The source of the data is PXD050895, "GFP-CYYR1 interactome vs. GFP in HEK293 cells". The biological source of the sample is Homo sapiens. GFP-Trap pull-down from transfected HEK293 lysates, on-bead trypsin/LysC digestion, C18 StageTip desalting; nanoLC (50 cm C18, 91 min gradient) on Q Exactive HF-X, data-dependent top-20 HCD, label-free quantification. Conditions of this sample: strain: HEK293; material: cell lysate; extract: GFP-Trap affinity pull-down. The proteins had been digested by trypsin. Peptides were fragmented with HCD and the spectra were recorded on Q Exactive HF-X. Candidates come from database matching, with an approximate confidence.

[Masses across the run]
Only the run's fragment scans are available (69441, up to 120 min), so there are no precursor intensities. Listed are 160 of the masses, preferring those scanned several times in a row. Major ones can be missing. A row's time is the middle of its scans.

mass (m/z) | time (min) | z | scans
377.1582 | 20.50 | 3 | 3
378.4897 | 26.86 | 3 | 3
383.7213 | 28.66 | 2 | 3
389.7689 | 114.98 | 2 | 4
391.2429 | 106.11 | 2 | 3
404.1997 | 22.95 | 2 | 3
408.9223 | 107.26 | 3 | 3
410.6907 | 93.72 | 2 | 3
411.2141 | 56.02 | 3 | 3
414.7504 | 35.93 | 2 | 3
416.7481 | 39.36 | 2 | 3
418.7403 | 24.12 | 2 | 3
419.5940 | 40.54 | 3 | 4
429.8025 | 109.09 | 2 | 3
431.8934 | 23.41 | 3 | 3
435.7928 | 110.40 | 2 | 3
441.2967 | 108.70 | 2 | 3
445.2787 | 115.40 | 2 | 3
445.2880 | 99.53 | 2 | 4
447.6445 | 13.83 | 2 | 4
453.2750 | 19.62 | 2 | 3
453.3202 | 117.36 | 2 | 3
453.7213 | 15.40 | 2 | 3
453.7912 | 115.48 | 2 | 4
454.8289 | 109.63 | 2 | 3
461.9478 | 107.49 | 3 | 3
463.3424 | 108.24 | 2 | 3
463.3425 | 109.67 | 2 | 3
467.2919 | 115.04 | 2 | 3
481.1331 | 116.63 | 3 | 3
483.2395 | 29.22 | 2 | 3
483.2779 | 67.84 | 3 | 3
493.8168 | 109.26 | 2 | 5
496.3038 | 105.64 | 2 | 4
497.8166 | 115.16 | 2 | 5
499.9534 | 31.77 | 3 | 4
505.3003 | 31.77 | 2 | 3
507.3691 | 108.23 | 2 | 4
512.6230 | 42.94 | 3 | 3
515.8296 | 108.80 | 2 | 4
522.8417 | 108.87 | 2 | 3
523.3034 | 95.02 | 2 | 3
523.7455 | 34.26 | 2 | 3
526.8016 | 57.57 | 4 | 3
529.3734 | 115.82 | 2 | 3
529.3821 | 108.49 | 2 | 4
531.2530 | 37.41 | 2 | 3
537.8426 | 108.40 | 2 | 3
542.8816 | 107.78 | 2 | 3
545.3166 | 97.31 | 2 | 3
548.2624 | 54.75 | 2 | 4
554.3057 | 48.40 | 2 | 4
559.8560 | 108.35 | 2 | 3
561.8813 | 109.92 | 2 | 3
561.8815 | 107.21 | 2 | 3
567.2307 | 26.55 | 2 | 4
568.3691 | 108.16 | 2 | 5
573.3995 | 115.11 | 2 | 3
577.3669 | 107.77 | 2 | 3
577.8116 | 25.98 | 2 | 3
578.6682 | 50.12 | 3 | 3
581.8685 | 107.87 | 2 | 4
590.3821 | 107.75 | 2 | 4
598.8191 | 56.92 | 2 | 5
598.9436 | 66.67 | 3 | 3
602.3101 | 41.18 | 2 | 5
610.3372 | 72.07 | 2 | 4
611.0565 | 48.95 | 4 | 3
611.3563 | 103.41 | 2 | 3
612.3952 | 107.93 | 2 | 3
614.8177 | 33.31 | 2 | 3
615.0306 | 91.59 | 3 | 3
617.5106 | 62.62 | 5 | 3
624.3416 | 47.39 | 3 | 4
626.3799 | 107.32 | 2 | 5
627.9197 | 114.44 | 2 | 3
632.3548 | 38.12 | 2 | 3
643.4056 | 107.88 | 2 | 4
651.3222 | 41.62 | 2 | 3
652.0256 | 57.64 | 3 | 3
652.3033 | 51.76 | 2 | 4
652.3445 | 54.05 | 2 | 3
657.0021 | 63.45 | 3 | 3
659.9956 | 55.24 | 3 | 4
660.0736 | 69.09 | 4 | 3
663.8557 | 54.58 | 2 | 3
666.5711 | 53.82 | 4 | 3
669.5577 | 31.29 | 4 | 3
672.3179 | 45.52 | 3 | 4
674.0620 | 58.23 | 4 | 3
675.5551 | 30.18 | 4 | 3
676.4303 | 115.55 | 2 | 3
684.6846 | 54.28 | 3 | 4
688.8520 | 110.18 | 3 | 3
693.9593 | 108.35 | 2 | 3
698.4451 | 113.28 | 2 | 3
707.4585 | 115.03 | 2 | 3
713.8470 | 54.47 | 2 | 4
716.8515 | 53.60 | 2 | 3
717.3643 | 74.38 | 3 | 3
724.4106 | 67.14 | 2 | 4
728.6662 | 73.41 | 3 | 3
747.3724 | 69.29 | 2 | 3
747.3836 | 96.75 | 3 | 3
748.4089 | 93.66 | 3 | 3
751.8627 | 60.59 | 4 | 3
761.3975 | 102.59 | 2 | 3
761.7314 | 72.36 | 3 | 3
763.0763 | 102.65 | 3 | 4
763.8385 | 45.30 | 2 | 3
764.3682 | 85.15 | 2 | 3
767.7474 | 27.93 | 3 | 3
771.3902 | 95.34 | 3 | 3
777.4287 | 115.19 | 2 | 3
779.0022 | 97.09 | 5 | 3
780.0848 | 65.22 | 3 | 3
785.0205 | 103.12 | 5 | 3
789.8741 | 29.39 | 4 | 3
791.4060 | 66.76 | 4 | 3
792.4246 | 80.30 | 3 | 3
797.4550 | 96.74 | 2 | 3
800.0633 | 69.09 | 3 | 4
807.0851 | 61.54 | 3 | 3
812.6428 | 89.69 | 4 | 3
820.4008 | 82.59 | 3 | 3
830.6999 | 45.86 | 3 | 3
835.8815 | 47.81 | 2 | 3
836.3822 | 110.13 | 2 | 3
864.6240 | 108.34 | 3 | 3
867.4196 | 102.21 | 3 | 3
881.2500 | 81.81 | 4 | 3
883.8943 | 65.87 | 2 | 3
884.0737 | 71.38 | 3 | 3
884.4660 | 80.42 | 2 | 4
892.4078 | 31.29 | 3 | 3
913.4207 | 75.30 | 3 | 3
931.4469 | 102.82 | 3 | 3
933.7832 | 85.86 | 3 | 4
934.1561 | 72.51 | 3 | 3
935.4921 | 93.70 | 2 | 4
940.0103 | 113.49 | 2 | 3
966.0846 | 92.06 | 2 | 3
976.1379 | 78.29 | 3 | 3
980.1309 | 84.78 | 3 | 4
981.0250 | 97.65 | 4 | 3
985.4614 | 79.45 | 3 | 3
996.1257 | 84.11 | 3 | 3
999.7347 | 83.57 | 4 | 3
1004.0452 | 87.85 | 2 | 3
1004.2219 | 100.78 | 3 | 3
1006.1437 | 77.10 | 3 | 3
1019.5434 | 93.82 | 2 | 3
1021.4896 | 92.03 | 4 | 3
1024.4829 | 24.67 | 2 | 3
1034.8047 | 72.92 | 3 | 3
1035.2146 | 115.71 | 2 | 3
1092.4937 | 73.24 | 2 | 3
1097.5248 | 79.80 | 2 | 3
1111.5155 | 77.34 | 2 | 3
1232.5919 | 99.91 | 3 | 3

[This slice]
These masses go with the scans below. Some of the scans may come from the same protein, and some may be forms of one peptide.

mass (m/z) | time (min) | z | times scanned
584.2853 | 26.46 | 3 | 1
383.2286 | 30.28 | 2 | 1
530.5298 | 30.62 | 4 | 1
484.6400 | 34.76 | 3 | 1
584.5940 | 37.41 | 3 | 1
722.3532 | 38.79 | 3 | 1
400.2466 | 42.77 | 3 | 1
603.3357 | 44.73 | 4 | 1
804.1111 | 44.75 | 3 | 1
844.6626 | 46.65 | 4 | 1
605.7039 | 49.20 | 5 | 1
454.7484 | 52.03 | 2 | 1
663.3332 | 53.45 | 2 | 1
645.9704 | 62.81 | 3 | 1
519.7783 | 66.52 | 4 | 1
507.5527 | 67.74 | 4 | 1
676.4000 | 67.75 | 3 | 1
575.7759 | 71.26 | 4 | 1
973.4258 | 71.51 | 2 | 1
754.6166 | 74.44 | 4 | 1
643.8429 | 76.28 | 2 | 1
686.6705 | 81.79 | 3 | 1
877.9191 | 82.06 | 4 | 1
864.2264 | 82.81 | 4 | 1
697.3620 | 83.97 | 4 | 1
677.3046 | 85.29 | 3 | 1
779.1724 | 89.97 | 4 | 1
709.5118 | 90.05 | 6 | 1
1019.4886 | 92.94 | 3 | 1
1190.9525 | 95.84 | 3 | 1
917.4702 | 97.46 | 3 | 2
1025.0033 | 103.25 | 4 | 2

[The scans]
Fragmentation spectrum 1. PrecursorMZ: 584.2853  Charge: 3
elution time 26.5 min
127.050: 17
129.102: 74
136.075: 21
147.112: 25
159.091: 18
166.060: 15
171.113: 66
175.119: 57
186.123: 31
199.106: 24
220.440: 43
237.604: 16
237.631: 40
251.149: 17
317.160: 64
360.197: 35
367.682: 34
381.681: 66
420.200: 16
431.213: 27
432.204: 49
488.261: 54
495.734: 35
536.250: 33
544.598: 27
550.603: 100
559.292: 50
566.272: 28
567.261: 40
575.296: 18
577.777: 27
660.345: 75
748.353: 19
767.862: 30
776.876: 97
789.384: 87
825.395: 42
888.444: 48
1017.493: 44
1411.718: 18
Interpretation: TPGNNLHEVETAQGQR - secure, 99%
Annotation:
| m/z | ion |
|---|---|
| 175.119 | y1 |
| 360.197 | y3 |
| 488.261 | y4 |
| 559.292 | y5 |
| 660.345 | y6 |
| 789.384 | y7 |
| 888.444 | y8 |
| 1017.493 | y9 |
| 577.777 | y10++ |
| 748.353 | y13++ |
| 776.876 | y14++ |
| 825.395 | y15++ |
| 550.603 | y15+++ |
| 199.106 | b2 |
| 367.682 | b7++ |
| 432.204 | b8++ |
| 767.862 | y14-H2O++ |
| 171.113 | a2 |
| 251.149 | internal-LH |

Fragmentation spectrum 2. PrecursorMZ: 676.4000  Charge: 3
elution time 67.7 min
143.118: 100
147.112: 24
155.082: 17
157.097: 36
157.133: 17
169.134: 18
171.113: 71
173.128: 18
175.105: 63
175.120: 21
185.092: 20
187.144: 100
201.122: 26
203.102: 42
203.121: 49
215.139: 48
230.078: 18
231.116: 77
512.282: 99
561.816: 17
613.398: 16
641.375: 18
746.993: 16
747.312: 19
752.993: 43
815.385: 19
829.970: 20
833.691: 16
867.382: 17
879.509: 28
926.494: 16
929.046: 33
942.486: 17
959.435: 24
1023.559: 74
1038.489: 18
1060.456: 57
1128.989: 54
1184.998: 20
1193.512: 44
Interpretation: AVVNDATIFKLELPLKQK - uncertain, 60%
Annotation:
| m/z | ion |
|---|---|
| 147.112 | y1 |
| 613.398 | y5 |
| 879.509 | y15++ |
| 929.046 | y16++ |
| 171.113 | b2 |
| 143.118 | a2 |

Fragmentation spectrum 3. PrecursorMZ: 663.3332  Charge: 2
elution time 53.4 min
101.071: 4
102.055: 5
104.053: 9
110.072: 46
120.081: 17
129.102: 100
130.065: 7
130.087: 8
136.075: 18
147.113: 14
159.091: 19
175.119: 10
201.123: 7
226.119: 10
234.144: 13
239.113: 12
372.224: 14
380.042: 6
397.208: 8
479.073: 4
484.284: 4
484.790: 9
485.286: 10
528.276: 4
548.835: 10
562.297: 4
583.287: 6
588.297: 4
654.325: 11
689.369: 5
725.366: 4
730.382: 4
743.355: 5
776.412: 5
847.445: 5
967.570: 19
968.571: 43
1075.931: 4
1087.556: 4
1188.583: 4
Interpretation: HTLDYIWYSK - probable, 90%
Annotation:
| m/z | ion |
|---|---|
| 147.113 | y1 |
| 234.144 | y2 |
| 397.208 | y3 |
| 583.287 | y4 |
| 1188.583 | y9 |
| 239.113 | b2 |
| 129.102 | y1-H2O |
| 130.087 | y1-NH3 |
| 725.366 | b6-H2O |
| 654.325 | p-H2O++ |
| 110.072 | imm(H) |
| 136.075 | imm(Y) |
| 159.091 | imm(W) |

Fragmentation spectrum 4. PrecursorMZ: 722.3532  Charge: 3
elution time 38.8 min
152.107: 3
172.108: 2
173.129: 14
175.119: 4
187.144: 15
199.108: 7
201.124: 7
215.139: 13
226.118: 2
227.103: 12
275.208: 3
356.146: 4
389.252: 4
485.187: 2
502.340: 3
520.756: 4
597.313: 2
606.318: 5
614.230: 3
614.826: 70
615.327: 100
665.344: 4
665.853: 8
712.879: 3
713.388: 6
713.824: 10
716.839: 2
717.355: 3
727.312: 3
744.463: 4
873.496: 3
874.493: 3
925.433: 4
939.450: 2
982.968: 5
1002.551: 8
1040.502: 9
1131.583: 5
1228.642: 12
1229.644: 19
Interpretation: SLSSTGSLPSHAPPSEDAATPR - uncertain, 60%
Annotation:
| m/z | ion |
|---|---|
| 175.119 | y1 |
| 1040.502 | y10 |
| 520.756 | y10++ |
| 716.839 | y14++ |
| 939.450 | y19++ |
| 982.968 | y20++ |
| 201.124 | b2 |
| 925.433 | y9-H2O |
| 173.129 | a2 |
Probably mixed in: LTPEEEEILNKK/2 at m/z 721.89, with b2 215.139, y2 275.208, y3 389.252, y6 744.463, y8 1002.551, y9 1131.583, y10 1228.642

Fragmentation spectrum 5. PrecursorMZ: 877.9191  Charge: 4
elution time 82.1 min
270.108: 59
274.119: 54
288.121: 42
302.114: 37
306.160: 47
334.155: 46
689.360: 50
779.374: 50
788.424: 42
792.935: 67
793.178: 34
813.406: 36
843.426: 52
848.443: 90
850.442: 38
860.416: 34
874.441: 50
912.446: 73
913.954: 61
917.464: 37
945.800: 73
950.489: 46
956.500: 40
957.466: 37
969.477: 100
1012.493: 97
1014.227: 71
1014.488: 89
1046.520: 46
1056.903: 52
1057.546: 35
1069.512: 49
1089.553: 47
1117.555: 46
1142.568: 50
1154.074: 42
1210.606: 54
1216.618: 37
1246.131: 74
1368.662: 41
Interpretation: ATDWEATNEAIEEQVARESYLQWLRDQEK - probable, 90%
Annotation:
| m/z | ion |
|---|---|
| 788.424 | y6 |
| 1089.553 | y17++ |
| 1154.074 | y18++ |
| 1210.606 | y19++ |
| 1246.131 | y20++ |
| 945.800 | y23+++ |
| 969.477 | y24+++ |
| 1012.493 | y25+++ |
| 288.121 | b3 |
| 956.500 | y7-H2O |
| 957.466 | y7-NH3 |
| 270.108 | b3-H2O |

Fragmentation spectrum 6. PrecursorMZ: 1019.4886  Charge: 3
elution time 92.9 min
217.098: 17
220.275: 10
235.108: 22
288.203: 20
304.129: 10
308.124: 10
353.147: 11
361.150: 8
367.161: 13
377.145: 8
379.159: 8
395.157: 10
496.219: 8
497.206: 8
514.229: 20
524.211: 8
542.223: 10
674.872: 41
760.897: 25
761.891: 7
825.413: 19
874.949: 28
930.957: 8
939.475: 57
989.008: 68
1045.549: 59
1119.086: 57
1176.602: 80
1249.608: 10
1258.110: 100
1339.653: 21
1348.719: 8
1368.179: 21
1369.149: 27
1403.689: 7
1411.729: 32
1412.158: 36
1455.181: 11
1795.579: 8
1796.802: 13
Interpretation: FSSGYYDFLVEVEGDNRYIANTVELR - secure, 99%
Annotation:
| m/z | ion |
|---|---|
| 288.203 | y2 |
| 1348.719 | y11 |
| 674.872 | y11++ |
| 760.897 | y13++ |
| 825.413 | y14++ |
| 874.949 | y15++ |
| 939.475 | y16++ |
| 989.008 | y17++ |
| 1045.549 | y18++ |
| 1119.086 | y19++ |
| 1176.602 | y20++ |
| 1258.110 | y21++ |
| 1339.653 | y22++ |
| 1368.179 | y23++ |
| 1455.181 | y25++ |
| 235.108 | b2 |
| 379.159 | b4 |
| 542.223 | b5 |
| 930.957 | y16-NH3++ |
| 1249.608 | y21-NH3++ |
| 217.098 | b2-H2O |
| 304.129 | b3-H2O |
| 361.150 | b4-H2O |
| 524.211 | b5-H2O |
| 514.229 | a5 |
| 308.124 | internal-SGY |
| 395.157 | internal-SSGY |

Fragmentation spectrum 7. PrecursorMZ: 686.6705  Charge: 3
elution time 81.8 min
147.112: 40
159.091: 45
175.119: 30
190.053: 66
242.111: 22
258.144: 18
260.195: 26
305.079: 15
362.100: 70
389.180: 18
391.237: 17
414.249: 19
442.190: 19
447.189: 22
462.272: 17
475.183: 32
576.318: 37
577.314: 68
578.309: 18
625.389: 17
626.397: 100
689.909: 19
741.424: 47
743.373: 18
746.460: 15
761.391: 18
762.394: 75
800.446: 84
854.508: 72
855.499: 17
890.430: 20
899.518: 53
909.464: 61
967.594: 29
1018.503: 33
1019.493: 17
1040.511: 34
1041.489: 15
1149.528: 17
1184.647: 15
Interpretation: KWVYPSEQMFWNAMLK - secure, 99%
Annotation:
| m/z | ion |
|---|---|
| 147.112 | y1 |
| 260.195 | y2 |
| 391.237 | y3 |
| 462.272 | y4 |
| 576.318 | y5 |
| 762.394 | y6 |
| 909.464 | y7 |
| 1040.511 | y8 |
| 414.249 | b3 |
| 577.314 | b4 |
| 761.391 | b6 |
| 890.430 | b7 |
| 1018.503 | b8 |
| 1149.528 | b9 |
| 743.373 | b6-H2O |
| 442.190 | internal-PSEQ |
| 159.091 | imm(W) |

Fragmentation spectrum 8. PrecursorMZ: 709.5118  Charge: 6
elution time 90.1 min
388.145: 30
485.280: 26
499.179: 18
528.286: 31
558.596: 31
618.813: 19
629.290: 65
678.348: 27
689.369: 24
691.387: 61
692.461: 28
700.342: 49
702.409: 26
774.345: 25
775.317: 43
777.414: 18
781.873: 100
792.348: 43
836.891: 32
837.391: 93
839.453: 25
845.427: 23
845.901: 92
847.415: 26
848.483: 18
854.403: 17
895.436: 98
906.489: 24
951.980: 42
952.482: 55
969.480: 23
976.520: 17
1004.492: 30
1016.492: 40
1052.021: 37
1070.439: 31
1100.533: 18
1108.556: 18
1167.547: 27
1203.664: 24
Interpretation: IQNTGDYYDLYGGEKFATLAELVQYYMEHHGQLKEK - probable, 90%
Annotation:
| m/z | ion |
|---|---|
| 702.409 | y6 |
| 976.520 | y8 |
| 618.813 | y10++ |
| 700.342 | y11++ |
| 781.873 | y12++ |
| 845.901 | y13++ |
| 895.436 | y14++ |
| 951.980 | y15++ |
| 1016.492 | y16++ |
| 1052.021 | y17++ |
| 1108.556 | y18++ |
| 969.480 | y25+++ |
| 629.290 | b6 |
| 792.348 | b7 |
| 1070.439 | b9 |
| 836.891 | y13-H2O++ |
| 837.391 | y13-NH3++ |
| 774.345 | b7-H2O |
| 775.317 | b7-NH3 |
| 388.145 | internal-NTGD |
| 499.179 | internal-GDYY |
| 952.482 | y15++ isotope |

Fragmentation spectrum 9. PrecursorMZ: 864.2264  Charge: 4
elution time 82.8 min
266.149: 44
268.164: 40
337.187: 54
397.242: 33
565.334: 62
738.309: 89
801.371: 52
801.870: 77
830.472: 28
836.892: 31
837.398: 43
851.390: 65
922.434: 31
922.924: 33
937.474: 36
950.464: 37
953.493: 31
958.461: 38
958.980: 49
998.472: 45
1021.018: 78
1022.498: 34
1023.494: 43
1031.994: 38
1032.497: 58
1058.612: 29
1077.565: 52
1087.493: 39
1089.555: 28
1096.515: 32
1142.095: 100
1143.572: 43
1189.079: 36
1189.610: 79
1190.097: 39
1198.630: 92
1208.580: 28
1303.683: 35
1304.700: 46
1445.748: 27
Interpretation: LEQLDHRKPSPAQAAETPALELPLPSVPAPAPL - uncertain, 60%
Annotation:
| m/z | ion |
|---|---|
| 397.242 | y4 |
| 565.334 | y6 |
| 1058.612 | y11 |
| 1021.018 | b19++ |
| 1077.565 | b20++ |
| 1142.095 | b21++ |
| 1198.630 | b22++ |
| 1303.683 | b24++ |
| 830.472 | y9-H2O |
| 1189.610 | b22-H2O++ |
| 1190.097 | b22-NH3++ |
| 266.149 | internal-PAP |
| 268.164 | internal-VPA |
| 337.187 | internal-PAPA |

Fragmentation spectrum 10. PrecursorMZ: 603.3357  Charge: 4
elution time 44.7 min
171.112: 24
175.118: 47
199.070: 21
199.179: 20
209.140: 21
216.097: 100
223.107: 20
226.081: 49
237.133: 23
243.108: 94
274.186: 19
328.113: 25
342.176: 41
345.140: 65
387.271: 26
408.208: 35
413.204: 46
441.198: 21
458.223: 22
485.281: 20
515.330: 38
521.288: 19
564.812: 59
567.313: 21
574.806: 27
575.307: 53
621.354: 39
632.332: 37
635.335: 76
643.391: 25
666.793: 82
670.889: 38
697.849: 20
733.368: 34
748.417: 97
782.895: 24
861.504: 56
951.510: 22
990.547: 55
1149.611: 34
Interpretation: HVVKEVLGEHIVPSDQQQIVR - probable, 90%
Annotation:
| m/z | ion |
|---|---|
| 175.118 | y1 |
| 274.186 | y2 |
| 387.271 | y3 |
| 515.330 | y4 |
| 643.391 | y5 |
| 237.133 | b2 |
| 564.812 | b10++ |
| 621.354 | b11++ |
| 670.889 | b12++ |
| 209.140 | a2 |
Probably mixed in: TNELINISSSK/2 at m/z 603.32, with b2 216.097, b3 345.140, y4 408.208, b4 458.223, y6 635.335, y7 748.417, y8 861.504, y9 990.547

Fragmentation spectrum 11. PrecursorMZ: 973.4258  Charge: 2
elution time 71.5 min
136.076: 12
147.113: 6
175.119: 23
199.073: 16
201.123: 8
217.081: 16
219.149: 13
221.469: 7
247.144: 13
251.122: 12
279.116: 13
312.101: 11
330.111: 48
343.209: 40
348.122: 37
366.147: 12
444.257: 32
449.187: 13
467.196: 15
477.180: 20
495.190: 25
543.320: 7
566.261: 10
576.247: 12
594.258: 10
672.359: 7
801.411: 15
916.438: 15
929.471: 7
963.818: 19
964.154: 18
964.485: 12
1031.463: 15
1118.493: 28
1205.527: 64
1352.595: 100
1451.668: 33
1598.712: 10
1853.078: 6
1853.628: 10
Interpretation: ESMFVFSSDDEEVTPAR - secure, 99%
Annotation:
| m/z | ion |
|---|---|
| 175.119 | y1 |
| 343.209 | y3 |
| 444.257 | y4 |
| 543.320 | y5 |
| 672.359 | y6 |
| 801.411 | y7 |
| 916.438 | y8 |
| 1031.463 | y9 |
| 1118.493 | y10 |
| 1205.527 | y11 |
| 1352.595 | y12 |
| 1451.668 | y13 |
| 217.081 | b2 |
| 348.122 | b3 |
| 495.190 | b4 |
| 594.258 | b5 |
| 199.073 | b2-H2O |
| 330.111 | b3-H2O |
| 477.180 | b4-H2O |
| 576.247 | b5-H2O |
| 467.196 | a4 |
| 566.261 | a5 |
| 201.123 | internal-VT |
| 219.149 | internal-FV-CO |
| 247.144 | internal-FV |
| 251.122 | internal-MF-CO |
| 279.116 | internal-MF |
| 366.147 | internal-SMF |

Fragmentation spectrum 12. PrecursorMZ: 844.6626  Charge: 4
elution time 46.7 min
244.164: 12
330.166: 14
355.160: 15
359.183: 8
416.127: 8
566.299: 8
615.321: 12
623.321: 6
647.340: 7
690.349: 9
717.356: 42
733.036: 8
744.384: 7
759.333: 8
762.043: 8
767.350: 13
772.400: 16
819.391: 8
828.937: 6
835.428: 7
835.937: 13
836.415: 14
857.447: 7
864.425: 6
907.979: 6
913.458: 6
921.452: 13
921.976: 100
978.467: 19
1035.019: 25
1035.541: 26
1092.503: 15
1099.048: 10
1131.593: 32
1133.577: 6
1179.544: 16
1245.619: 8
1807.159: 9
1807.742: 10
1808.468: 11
Interpretation: REYKPKPREPFDLGEPEQSNGGFPCTTAPK - probable, 90%
Annotation:
| m/z | ion |
|---|---|
| 244.164 | y2 |
| 717.356 | y7 |
| 359.183 | y7++ |
| 864.425 | y8 |
| 921.452 | y9 |
| 978.467 | y10 |
| 1092.503 | y11 |
| 1179.544 | y12 |
| 767.350 | y15++ |
| 772.400 | b12++ |
| 828.937 | b13++ |
| 857.447 | b14++ |
| 921.976 | b15++ |
| 647.340 | b16+++ |
| 1035.019 | b17++ |
| 690.349 | b17+++ |
| 1099.048 | b18++ |
| 733.036 | b18+++ |
| 762.043 | b19+++ |
| 913.458 | b15-NH3++ |
| 355.160 | internal-PEQ |

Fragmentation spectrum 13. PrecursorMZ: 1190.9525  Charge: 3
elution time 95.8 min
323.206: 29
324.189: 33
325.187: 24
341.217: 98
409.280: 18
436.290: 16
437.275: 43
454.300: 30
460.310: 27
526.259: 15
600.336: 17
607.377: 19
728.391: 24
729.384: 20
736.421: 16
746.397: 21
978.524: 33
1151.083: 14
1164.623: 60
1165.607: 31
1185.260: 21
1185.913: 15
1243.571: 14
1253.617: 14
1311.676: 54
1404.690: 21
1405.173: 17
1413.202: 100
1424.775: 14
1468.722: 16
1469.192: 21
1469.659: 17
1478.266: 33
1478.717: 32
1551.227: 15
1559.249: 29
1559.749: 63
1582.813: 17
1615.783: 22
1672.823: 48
Interpretation: QVLLYEPQVNSPKDFTEGTLFSVNQEFSLIK - probable, 90%
Annotation:
| m/z | ion |
|---|---|
| 460.310 | y4 |
| 607.377 | y5 |
| 736.421 | y6 |
| 978.524 | y8 |
| 1164.623 | y10 |
| 1311.676 | y11 |
| 1424.775 | y12 |
| 1582.813 | y14 |
| 1413.202 | y25++ |
| 1559.249 | y27++ |
| 1615.783 | y28++ |
| 341.217 | b3 |
| 454.300 | b4 |
| 746.397 | b6 |
| 1404.690 | y25-NH3++ |
| 1468.722 | y26-H2O++ |
| 323.206 | b3-H2O |
| 324.189 | b3-NH3 |
| 436.290 | b4-H2O |
| 437.275 | b4-NH3 |
| 600.336 | b5-NH3 |
| 728.391 | b6-H2O |
| 729.384 | b6-NH3 |
| 1185.260 | p-NH3+++ |
| 325.187 | internal-PQV |
| 526.259 | internal-PQVNS |
| 1559.749 | y27++ isotope |

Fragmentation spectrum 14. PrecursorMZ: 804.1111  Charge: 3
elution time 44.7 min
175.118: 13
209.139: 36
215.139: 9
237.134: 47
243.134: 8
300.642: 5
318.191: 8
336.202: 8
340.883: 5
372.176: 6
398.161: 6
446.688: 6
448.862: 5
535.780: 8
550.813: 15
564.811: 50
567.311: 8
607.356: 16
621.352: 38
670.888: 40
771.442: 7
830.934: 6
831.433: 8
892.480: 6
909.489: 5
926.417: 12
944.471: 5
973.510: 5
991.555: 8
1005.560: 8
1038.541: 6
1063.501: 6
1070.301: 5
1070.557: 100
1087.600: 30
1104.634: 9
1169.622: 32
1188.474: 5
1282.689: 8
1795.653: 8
Same neutral mass as scan 10, at another charge and at about the same time. The peaks in common include that scan's b2, b10++, b11++, b12++ and y1.
Interpretation: HVVKEVLGEHIVPSDQQQIVR - secure, 99%
Annotation:
| m/z | ion |
|---|---|
| 175.118 | y1 |
| 771.442 | y6 |
| 973.510 | y8 |
| 1070.557 | y9 |
| 535.780 | y9++ |
| 1169.622 | y10 |
| 1282.689 | y11 |
| 909.489 | y16++ |
| 1087.600 | y19++ |
| 237.134 | b2 |
| 336.202 | b3 |
| 991.555 | b9 |
| 564.811 | b10++ |
| 621.352 | b11++ |
| 670.888 | b12++ |
| 318.191 | b3-H2O |
| 209.139 | a2 |

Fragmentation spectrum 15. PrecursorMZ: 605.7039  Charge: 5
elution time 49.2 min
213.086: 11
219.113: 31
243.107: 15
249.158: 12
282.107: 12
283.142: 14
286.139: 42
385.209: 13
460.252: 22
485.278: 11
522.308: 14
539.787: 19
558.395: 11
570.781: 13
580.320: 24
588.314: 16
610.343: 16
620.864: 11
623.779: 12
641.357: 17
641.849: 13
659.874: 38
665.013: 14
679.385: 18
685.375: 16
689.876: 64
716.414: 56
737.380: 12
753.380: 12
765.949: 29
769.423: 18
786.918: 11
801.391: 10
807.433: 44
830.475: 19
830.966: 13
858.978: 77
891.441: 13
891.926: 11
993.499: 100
Interpretation: SFRGHDLMSNTPDSVPPEELKPYHIR via the M+2 peak - uncertain, 60%
Annotation:
| m/z | ion |
|---|---|
| 588.314 | y4 |
| 685.375 | y5 |
| 641.357 | y10++ |
| 689.876 | y11++ |
| 460.252 | y11+++ |
| 737.380 | y19+++ |
| 623.779 | b11++ |

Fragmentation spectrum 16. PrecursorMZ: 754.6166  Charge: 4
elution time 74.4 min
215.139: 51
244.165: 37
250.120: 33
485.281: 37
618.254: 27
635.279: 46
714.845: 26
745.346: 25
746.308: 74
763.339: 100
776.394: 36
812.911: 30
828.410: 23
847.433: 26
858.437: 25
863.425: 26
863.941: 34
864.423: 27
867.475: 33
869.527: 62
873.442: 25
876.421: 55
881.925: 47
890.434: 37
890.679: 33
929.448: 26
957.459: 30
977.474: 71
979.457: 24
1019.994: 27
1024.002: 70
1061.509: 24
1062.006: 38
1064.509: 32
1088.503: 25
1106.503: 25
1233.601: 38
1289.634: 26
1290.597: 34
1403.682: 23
Interpretation: LAETTDKVKQGFWEEFETLQQQECK - probable, 90%
Annotation:
| m/z | ion |
|---|---|
| 250.120 | y2 |
| 635.279 | y5 |
| 763.339 | y6 |
| 876.421 | y7 |
| 977.474 | y8 |
| 1106.503 | y9 |
| 881.925 | b15++ |
| 1019.994 | b17++ |
| 618.254 | y5-NH3 |
| 746.308 | y6-NH3 |
| 1088.503 | y9-H2O |
| 1061.509 | b18-H2O++ |
| 1062.006 | b18-NH3++ |

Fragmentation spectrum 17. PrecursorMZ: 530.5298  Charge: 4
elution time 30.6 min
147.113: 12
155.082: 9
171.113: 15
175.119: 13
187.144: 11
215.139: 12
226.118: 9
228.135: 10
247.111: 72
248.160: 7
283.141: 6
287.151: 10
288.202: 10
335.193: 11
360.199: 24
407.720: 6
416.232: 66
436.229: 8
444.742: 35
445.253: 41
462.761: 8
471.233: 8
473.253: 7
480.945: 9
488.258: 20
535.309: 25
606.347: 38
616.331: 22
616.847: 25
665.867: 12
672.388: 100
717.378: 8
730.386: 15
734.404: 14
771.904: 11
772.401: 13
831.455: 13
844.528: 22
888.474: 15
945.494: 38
Compared with scan 1, the neutral mass is about 368.26 Da heavier. Shared peaks include scan 1's y1, y3 and y4. Shifted by that mass, divided by the ion's charge: that scan's b8++ to 616.331 (b11++ here).
Interpretation: VLRTPGNNLHEVETAQGQR - probable, 90%
Annotation:
| m/z | ion |
|---|---|
| 175.119 | y1 |
| 360.199 | y3 |
| 488.258 | y4 |
| 616.331 | b11++ |
| 665.867 | b12++ |
| 730.386 | b13++ |
| 471.233 | y4-NH3 |
| 771.904 | b14-H2O++ |
| 772.401 | b14-NH3++ |

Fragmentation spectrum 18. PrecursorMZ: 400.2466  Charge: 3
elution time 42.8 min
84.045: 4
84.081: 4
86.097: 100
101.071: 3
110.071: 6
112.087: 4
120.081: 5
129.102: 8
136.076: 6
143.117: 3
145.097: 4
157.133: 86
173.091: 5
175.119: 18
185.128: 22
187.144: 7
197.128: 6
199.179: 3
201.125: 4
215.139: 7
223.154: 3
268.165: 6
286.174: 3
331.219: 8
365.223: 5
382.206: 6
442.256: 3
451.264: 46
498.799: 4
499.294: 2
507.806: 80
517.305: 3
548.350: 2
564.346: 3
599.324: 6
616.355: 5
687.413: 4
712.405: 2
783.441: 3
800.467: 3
Interpretation: AIITALGVERR - secure, 99%
Annotation:
| m/z | ion |
|---|---|
| 175.119 | y1 |
| 331.219 | y2 |
| 616.355 | y5 |
| 365.223 | y6++ |
| 800.467 | y7 |
| 451.264 | y8++ |
| 507.806 | y9++ |
| 564.346 | y10++ |
| 185.128 | b2 |
| 442.256 | y3-H2O |
| 599.324 | y5-NH3 |
| 712.405 | y6-NH3 |
| 783.441 | y7-NH3 |
| 498.799 | y9-H2O++ |
| 499.294 | y9-NH3++ |
| 157.133 | a2 |
| 145.097 | internal-TA-CO |
| 173.091 | internal-TA |
| 187.144 | internal-IT-CO |
| 197.128 | internal-IT-H2O |
| 215.139 | internal-IT |
| 268.165 | internal-ITA-H2O |
| 286.174 | internal-ITA |
| 84.045 | imm(E-H2O) |
| 86.097 | imm(L/I) |
| 112.087 | imm(R-NH3) |

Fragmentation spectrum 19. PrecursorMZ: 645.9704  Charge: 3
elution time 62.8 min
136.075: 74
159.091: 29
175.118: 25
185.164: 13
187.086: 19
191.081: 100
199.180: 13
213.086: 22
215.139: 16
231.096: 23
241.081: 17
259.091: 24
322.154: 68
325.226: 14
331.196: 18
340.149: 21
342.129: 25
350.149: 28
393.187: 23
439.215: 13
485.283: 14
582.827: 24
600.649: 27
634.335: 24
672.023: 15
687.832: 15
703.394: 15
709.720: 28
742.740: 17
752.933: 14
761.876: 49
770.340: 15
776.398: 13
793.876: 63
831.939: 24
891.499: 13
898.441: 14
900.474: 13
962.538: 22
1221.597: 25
Interpretation: YWPDEYALKEYGVM[Oxidation]R - probable, 90%
Annotation:
| m/z | ion |
|---|---|
| 175.118 | y1 |
| 322.154 | y2 |
| 770.340 | y6 |
| 898.441 | y7 |
| 687.832 | y11++ |
| 793.876 | y13++ |
| 350.149 | b2 |
| 761.876 | y13-CH4SO++ |
| 342.129 | internal-PDE |
| 136.075 | imm(Y) |
| 159.091 | imm(W) |

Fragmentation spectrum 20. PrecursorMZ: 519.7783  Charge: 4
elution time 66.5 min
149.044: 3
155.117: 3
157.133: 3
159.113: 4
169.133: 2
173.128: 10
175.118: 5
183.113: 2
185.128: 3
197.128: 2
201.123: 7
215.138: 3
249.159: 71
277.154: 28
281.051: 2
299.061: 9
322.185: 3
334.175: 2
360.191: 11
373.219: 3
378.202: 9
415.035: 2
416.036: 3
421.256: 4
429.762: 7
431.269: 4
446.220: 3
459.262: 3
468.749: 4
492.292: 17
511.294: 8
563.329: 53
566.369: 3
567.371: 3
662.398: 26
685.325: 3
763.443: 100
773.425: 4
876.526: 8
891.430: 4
Interpretation: VAFRETITAPVPFDFTHK - uncertain, 60%
Annotation:
| m/z | ion |
|---|---|
| 891.430 | y7 |
| 446.220 | y7++ |
Probably mixed in: YLTVAAVFR/2 at m/z 520.30, with y1 175.118, b2 277.154, y2 322.185, b3 378.202, y3 421.256, y4 492.292, y5 563.329, y6 662.398, y7 763.443, y8 876.526

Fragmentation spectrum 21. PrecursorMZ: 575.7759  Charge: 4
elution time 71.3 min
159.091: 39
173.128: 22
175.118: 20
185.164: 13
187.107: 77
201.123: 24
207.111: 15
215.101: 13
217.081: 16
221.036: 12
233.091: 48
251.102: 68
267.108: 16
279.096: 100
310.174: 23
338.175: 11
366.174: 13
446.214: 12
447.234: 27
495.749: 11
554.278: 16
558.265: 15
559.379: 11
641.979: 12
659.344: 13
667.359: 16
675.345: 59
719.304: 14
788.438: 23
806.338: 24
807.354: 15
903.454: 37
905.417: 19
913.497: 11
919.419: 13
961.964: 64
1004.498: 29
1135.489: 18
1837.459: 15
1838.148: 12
Interpretation: YDVGGGERFDSLTDLVEHYK - probable, 90%
Annotation:
| m/z | ion |
|---|---|
| 310.174 | y2 |
| 447.234 | y3 |
| 675.345 | y5 |
| 338.175 | y5++ |
| 788.438 | y6 |
| 903.454 | y7 |
| 1004.498 | y8 |
| 961.964 | y17++ |
| 279.096 | b2 |
| 558.265 | y4-H2O |
| 251.102 | a2 |
| 173.128 | internal-SL-CO |
| 187.107 | internal-DV-CO |
| 201.123 | internal-SL |
| 215.101 | internal-DV |
| 217.081 | internal-TD |
| 267.108 | internal-EH |
| 366.174 | internal-VEH |

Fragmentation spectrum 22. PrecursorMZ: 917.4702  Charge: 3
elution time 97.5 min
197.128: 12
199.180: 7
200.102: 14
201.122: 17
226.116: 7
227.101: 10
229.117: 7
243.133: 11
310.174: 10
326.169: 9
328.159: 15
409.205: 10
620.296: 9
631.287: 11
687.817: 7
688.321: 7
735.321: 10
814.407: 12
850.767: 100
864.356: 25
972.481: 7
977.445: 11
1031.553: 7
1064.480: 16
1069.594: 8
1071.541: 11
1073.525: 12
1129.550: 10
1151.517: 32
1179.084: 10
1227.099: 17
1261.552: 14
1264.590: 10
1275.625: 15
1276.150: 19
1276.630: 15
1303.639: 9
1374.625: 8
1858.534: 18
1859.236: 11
Interpretation: TVPPVDIVFERDMLTQTYDLIER - uncertain, 60%
Annotation:
| m/z | ion |
|---|---|
| 1071.541 | y17++ |
| 1227.099 | y20++ |
| 1275.625 | y21++ |
| 850.767 | y21+++ |
| 201.122 | b2 |

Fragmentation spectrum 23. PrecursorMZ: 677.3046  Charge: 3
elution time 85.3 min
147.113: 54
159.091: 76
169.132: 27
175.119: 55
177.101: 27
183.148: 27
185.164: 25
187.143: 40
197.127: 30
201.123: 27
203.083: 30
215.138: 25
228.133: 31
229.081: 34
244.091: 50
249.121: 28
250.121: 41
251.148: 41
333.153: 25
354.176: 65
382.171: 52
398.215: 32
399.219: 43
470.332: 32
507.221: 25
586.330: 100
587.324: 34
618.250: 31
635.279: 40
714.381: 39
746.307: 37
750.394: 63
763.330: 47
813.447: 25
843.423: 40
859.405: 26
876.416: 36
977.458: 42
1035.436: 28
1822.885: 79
Against scan 16, the neutral mass is about 985.55 Da lighter. Recurring here: that scan's y2, y5, y6, y7 and y8.
Interpretation: QGFWEEFETLQQQECK - secure, 99%
Annotation:
| m/z | ion |
|---|---|
| 147.113 | y1 |
| 250.121 | y2 |
| 507.221 | y4 |
| 635.279 | y5 |
| 763.330 | y6 |
| 382.171 | y6++ |
| 876.416 | y7 |
| 977.458 | y8 |
| 333.153 | b3 |
| 618.250 | y5-NH3 |
| 746.307 | y6-NH3 |
| 859.405 | y7-NH3 |
| 159.091 | imm(W) |

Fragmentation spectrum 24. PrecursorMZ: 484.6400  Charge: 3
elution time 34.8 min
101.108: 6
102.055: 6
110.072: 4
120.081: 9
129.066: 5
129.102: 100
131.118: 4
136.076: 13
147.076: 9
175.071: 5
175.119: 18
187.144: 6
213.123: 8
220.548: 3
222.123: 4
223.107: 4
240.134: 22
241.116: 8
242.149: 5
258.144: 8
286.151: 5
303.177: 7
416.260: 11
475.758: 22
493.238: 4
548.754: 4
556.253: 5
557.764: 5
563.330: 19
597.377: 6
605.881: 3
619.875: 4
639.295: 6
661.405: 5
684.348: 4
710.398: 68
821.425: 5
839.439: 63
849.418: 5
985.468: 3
Interpretation: IQQLLNTLKRPK - uncertain, 60%
Annotation:
| m/z | ion |
|---|---|
| 605.881 | y10++ |
| 242.149 | b2 |
| 129.102 | y1-H2O |
| 597.377 | y10-NH3++ |
| 661.405 | y11-NH3++ |
| 101.108 | imm(K) |
Probably mixed in: KEFFLQR/2 at m/z 484.27, with y1 175.119, b2 258.144, y2 303.177, y3 416.260, y4 563.330, y5 710.398, y6 839.439

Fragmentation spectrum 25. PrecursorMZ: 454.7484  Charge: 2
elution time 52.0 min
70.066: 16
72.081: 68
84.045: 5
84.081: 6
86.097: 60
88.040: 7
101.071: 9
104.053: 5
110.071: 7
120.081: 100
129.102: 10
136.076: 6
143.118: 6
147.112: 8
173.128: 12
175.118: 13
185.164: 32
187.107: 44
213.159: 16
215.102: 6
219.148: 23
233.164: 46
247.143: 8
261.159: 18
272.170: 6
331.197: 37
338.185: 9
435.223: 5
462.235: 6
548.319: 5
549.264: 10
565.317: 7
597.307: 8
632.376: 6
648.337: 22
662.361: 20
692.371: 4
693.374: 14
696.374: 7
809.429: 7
Interpretation: FLVSMPSK - secure, 99%
Annotation:
| m/z | ion |
|---|---|
| 147.112 | y1 |
| 331.197 | y3 |
| 462.235 | y4 |
| 549.264 | y5 |
| 648.337 | y6 |
| 261.159 | b2 |
| 129.102 | y1-H2O |
| 233.164 | a2 |
| 185.164 | internal-LV-CO |
| 187.107 | internal-VS |
| 213.159 | internal-LV |
| 70.066 | imm(P) |
| 72.081 | imm(V) |
| 84.081 | imm(K-NH3) |
| 86.097 | imm(L/I) |
| 104.053 | imm(M) |
| 120.081 | imm(F) |

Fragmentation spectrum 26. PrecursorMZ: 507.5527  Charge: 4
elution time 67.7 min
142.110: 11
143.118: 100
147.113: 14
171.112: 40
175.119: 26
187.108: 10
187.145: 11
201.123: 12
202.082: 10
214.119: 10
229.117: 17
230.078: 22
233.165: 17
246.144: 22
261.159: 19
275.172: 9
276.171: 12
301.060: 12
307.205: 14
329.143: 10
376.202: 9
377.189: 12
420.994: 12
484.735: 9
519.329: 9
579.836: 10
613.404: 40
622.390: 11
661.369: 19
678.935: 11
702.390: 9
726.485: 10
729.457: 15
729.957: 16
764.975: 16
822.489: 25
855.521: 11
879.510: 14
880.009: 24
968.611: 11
Interpretation: AVVNDATIFKLELPLKQK - secure, 99%
Annotation:
| m/z | ion |
|---|---|
| 147.113 | y1 |
| 275.172 | y2 |
| 613.404 | y5 |
| 307.205 | y5++ |
| 726.485 | y6 |
| 855.521 | y7 |
| 968.611 | y8 |
| 622.390 | y10++ |
| 678.935 | y11++ |
| 729.457 | y12++ |
| 764.975 | y13++ |
| 822.489 | y14++ |
| 879.510 | y15++ |
| 171.112 | b2 |
| 143.118 | a2 |
| 202.082 | internal-ND-CO |
| 214.119 | internal-VN |
| 230.078 | internal-ND |
| 233.165 | internal-IF-CO |
| 261.159 | internal-IF |
| 276.171 | internal-FK |
| 329.143 | internal-VND |
| 729.957 | y12++ isotope |
| 880.009 | y15++ isotope |

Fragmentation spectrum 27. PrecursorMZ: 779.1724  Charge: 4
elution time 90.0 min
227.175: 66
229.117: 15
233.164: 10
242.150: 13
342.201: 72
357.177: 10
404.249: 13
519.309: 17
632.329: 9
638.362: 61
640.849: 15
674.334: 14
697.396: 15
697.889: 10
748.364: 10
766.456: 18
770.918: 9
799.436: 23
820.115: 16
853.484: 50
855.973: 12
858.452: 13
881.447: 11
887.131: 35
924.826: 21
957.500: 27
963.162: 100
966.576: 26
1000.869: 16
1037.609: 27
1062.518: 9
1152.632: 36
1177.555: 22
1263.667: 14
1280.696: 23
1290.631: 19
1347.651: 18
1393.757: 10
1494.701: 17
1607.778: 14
Interpretation: IIDISDVFRNTEIGFLQDALSKPHGTVK - secure, 99%
Annotation:
| m/z | ion |
|---|---|
| 404.249 | y4 |
| 638.362 | y6 |
| 766.456 | y7 |
| 853.484 | y8 |
| 966.576 | y9 |
| 1037.609 | y10 |
| 519.309 | y10++ |
| 1152.632 | y11 |
| 1280.696 | y12 |
| 640.849 | y12++ |
| 1393.757 | y13 |
| 697.396 | y13++ |
| 770.918 | y14++ |
| 799.436 | y15++ |
| 855.973 | y16++ |
| 887.131 | y24+++ |
| 924.826 | y25+++ |
| 963.162 | y26+++ |
| 1000.869 | y27+++ |
| 227.175 | b2 |
| 342.201 | b3 |
| 858.452 | b23+++ |
| 1263.667 | y12-NH3 |
| 632.329 | y12-NH3++ |
| 229.117 | internal-ID |
| 242.150 | internal-LQ |
| 357.177 | internal-LQD |

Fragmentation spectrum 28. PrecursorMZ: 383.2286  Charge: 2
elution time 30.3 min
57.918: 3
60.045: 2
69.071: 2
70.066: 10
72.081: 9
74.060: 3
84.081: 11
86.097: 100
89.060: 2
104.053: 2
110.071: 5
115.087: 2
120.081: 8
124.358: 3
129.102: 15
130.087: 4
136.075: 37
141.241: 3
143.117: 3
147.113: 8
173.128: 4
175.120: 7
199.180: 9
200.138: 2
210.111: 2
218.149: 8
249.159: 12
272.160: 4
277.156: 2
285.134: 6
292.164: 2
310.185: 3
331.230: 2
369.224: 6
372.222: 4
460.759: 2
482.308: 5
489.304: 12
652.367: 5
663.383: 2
Interpretation: LYSALAK - secure, 99%
Annotation:
| m/z | ion |
|---|---|
| 147.113 | y1 |
| 218.149 | y2 |
| 331.230 | y3 |
| 489.304 | y5 |
| 652.367 | y6 |
| 277.156 | b2 |
| 129.102 | y1-H2O |
| 130.087 | y1-NH3 |
| 200.138 | y2-H2O |
| 249.159 | a2 |
| 272.160 | internal-SAL |
| 60.045 | imm(S) |
| 84.081 | imm(K-NH3) |
| 86.097 | imm(L/I) |
| 136.075 | imm(Y) |

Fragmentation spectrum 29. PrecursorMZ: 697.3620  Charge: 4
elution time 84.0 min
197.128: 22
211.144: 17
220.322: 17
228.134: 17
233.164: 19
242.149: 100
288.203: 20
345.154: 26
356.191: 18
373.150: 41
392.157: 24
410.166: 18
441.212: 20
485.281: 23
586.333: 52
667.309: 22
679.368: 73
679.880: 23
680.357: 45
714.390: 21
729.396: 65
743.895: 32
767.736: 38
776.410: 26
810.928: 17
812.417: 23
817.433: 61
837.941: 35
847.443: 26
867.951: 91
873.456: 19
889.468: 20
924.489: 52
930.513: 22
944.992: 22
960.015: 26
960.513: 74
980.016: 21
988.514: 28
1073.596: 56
Interpretation: [Gln->pyro-Glu]-QNFIDPLQNLCEKDLKEIQHHLK - probable, 90%
Annotation:
| m/z | ion |
|---|---|
| 810.928 | y13++ |
| 924.489 | y15++ |
| 988.514 | y16++ |
| 729.396 | y18+++ |
| 767.736 | y19+++ |
| 373.150 | b3 |
| 980.016 | y16-NH3++ |
| 345.154 | a3 |
| 356.191 | internal-LQN |
Probably mixed in: VAALTFEANVLAELEKSGAR/3 at m/z 697.05, with b3 242.149, y8 889.468, y9 960.513, y10 1073.596

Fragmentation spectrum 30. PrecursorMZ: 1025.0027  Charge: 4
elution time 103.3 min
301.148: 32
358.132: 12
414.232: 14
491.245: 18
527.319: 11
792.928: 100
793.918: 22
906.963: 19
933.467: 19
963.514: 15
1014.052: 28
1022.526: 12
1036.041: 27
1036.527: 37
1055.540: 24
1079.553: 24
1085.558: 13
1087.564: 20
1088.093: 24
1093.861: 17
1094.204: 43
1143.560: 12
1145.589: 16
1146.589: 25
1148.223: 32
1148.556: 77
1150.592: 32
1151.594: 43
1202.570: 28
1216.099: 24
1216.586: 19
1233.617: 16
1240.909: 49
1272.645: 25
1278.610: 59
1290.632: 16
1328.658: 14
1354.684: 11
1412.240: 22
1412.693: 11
Interpretation: YVIDYYDGGEVNKDYQFTILDVRPALDSLSAVWDR via the M+1 peak - favoured, 70%; alternatively YVIDYYDGGEVN[Deamidated]KDYQFTILDVRPALDSLSAVWDR - outside chance, 15%
The 1 Da shift has two readings: isotope or deamidation.
Annotation under the best match:
| m/z | ion |
|---|---|
| 933.467 | y8 |
| 792.928 | y14++ |
| 906.963 | y16++ |
| 963.514 | y17++ |
| 1014.052 | y18++ |
| 1087.564 | y19++ |
| 1151.594 | y20++ |
| 1290.632 | y22++ |
| 1354.684 | y23++ |
| 1036.527 | y27+++ |
| 1055.540 | y28+++ |
| 1093.861 | y29+++ |
| 1148.223 | y30+++ |
| 1202.570 | y31+++ |
| 1240.909 | y32+++ |
| 1278.610 | y33+++ |
| 491.245 | b4 |
| 1143.560 | y10-H2O |
| 1094.204 | y29+++ isotope |
| 1148.556 | y30+++ isotope |

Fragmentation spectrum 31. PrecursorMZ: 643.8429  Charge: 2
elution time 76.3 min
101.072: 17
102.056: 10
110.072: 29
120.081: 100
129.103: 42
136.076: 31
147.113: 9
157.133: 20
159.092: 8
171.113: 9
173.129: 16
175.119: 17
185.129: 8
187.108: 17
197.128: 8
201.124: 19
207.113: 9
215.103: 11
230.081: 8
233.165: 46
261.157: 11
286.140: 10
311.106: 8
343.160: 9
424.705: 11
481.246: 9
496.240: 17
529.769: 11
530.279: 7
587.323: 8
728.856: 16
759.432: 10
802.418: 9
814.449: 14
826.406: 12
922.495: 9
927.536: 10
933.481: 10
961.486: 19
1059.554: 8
Interpretation: VQHYIETLQR - favoured, 70%
Annotation:
| m/z | ion |
|---|---|
| 175.119 | y1 |
| 759.432 | y6 |
| 922.495 | y7 |
| 1059.554 | y8 |
| 530.279 | y8++ |
| 101.072 | imm(Q) |
| 102.056 | imm(E) |
| 110.072 | imm(H) |
| 136.076 | imm(Y) |

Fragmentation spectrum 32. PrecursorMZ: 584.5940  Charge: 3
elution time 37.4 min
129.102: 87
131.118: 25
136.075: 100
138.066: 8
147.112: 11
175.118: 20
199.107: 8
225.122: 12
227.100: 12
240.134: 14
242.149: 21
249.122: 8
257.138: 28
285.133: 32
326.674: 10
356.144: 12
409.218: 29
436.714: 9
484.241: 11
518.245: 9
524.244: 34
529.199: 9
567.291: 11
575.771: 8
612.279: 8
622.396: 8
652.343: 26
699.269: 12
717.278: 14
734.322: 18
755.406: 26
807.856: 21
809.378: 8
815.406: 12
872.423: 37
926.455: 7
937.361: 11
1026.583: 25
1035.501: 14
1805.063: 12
Interpretation: HFEDTSYGYKDFSR - secure, 99%
Annotation:
| m/z | ion |
|---|---|
| 175.118 | y1 |
| 409.218 | y3 |
| 524.244 | y4 |
| 652.343 | y5 |
| 326.674 | y5++ |
| 815.406 | y6 |
| 872.423 | y7 |
| 436.714 | y7++ |
| 1035.501 | y8 |
| 518.245 | y8++ |
| 612.279 | y10++ |
| 734.322 | y12++ |
| 807.856 | y13++ |
| 285.133 | b2 |
| 529.199 | b4 |
| 717.278 | b6 |
| 937.361 | b8 |
| 699.269 | b6-H2O |
| 257.138 | a2 |
| 136.075 | imm(Y) |

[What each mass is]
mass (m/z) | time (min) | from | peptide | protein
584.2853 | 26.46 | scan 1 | TPGNNLHEVETAQGQR | EIF1AD
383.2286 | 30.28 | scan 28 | LYSALAK | NOCT
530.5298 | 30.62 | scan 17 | VLRTPGNNLHEVETAQGQR | EIF1AD
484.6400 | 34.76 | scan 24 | IQQLLNTLKRPK (uncertain) | DIP2B (or a close relative), if the peptide is right
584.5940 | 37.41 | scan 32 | HFEDTSYGYKDFSR | SESN1
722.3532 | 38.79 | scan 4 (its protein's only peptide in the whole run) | SLSSTGSLPSHAPPSEDAATPR (uncertain) | DLC1, if the peptide is right (rests on one peptide)
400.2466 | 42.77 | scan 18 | AIITALGVERR | GCN1
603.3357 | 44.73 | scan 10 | HVVKEVLGEHIVPSDQQQIVR | EIF1AD
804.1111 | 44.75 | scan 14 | HVVKEVLGEHIVPSDQQQIVR | EIF1AD
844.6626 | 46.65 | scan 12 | REYKPKPREPFDLGEPEQSNGGFPCTTAPK | SH3GL1
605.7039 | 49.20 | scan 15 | SFRGHDLMSNTPDSVPPEELKPYHIR via the M+2 peak (uncertain) | DARS2, if the peptide is right
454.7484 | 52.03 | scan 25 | FLVSMPSK | EIF1AD
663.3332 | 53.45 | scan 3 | HTLDYIWYSK | NOCT
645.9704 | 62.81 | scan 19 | YWPDEYALKEYGVM[Oxidation]R | PTPN11
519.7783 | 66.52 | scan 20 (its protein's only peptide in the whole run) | VAFRETITAPVPFDFTHK (uncertain) | GFM1, if the peptide is right (rests on one peptide)
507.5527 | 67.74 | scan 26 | AVVNDATIFKLELPLKQK | CUL5
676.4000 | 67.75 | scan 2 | AVVNDATIFKLELPLKQK (uncertain) | CUL5, if the peptide is right
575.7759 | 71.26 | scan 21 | YDVGGGERFDSLTDLVEHYK | PTPN11
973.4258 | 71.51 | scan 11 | ESMFVFSSDDEEVTPAR | SESN1
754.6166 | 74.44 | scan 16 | LAETTDKVKQGFWEEFETLQQQECK | PTPN11
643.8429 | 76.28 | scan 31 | VQHYIETLQR (uncertain) | PTPN11, if the peptide is right
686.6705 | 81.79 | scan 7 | KWVYPSEQMFWNAMLK | HCCS
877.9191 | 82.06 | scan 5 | ATDWEATNEAIEEQVARESYLQWLRDQEK | OTUD5
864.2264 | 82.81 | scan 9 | LEQLDHRKPSPAQAAETPALELPLPSVPAPAPL (uncertain) | NELFB, if the peptide is right
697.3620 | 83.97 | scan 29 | [Gln->pyro-Glu]-QNFIDPLQNLCEKDLKEIQHHLK | SH3GL1
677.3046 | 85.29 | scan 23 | QGFWEEFETLQQQECK | PTPN11
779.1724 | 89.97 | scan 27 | IIDISDVFRNTEIGFLQDALSKPHGTVK | DARS2
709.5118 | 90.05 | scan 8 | IQNTGDYYDLYGGEKFATLAELVQYYMEHHGQLKEK | PTPN11
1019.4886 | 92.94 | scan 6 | FSSGYYDFLVEVEGDNRYIANTVELR | RPN2
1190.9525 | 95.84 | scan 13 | QVLLYEPQVNSPKDFTEGTLFSVNQEFSLIK | CUL5
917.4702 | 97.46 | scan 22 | TVPPVDIVFERDMLTQTYDLIER (uncertain) | GTF3C1, if the peptide is right
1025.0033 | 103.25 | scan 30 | YVIDYYDGGEVNKDYQFTILDVRPALDSLSAVWDR via the M+1 peak (uncertain) | HCCS

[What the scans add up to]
- Scans 1, 10, 14, 17 and 25: 4 peptides of Probable RNA-binding protein EIF1AD (EIF1AD, Q8N9N8). These scans cover residues 9-56 of its 165 residues.
- Scans 3 and 28: 2 peptides of Nocturnin (NOCT, Q9UK39). These scans cover residues 74-80 and 374-383 of its 431 residues.
- Scans 7 and 30: 2 peptides of Holocytochrome c-type synthase (HCCS, P53701). These scans cover residues 117-132 and 224-258 of its 268 residues.
- Scans 8, 16, 19, 21 and 23: 5 peptides of Tyrosine-protein phosphatase non-receptor type 11 (PTPN11, Q06124). These scans cover residues 56-91, 179-198, 236-260 and 370-384 of its 593 residues. Scan 31 may belong here too.
- Scans 11 and 32: 2 peptides of Sestrin-1 (SESN1, Q9Y6P5). These scans cover residues 307-323 and 328-341 of its 492 residues.
- Scans 12 and 29: 2 peptides of Endophilin-A2 (SH3GL1, Q99961). These scans cover residues 137-159 and 253-282 of its 368 residues.
- Scans 13 and 26: 2 peptides of Cullin-5 (CUL5, Q93034). These scans cover residues 375-392 and 646-676 of its 780 residues. Scan 2 may belong here too.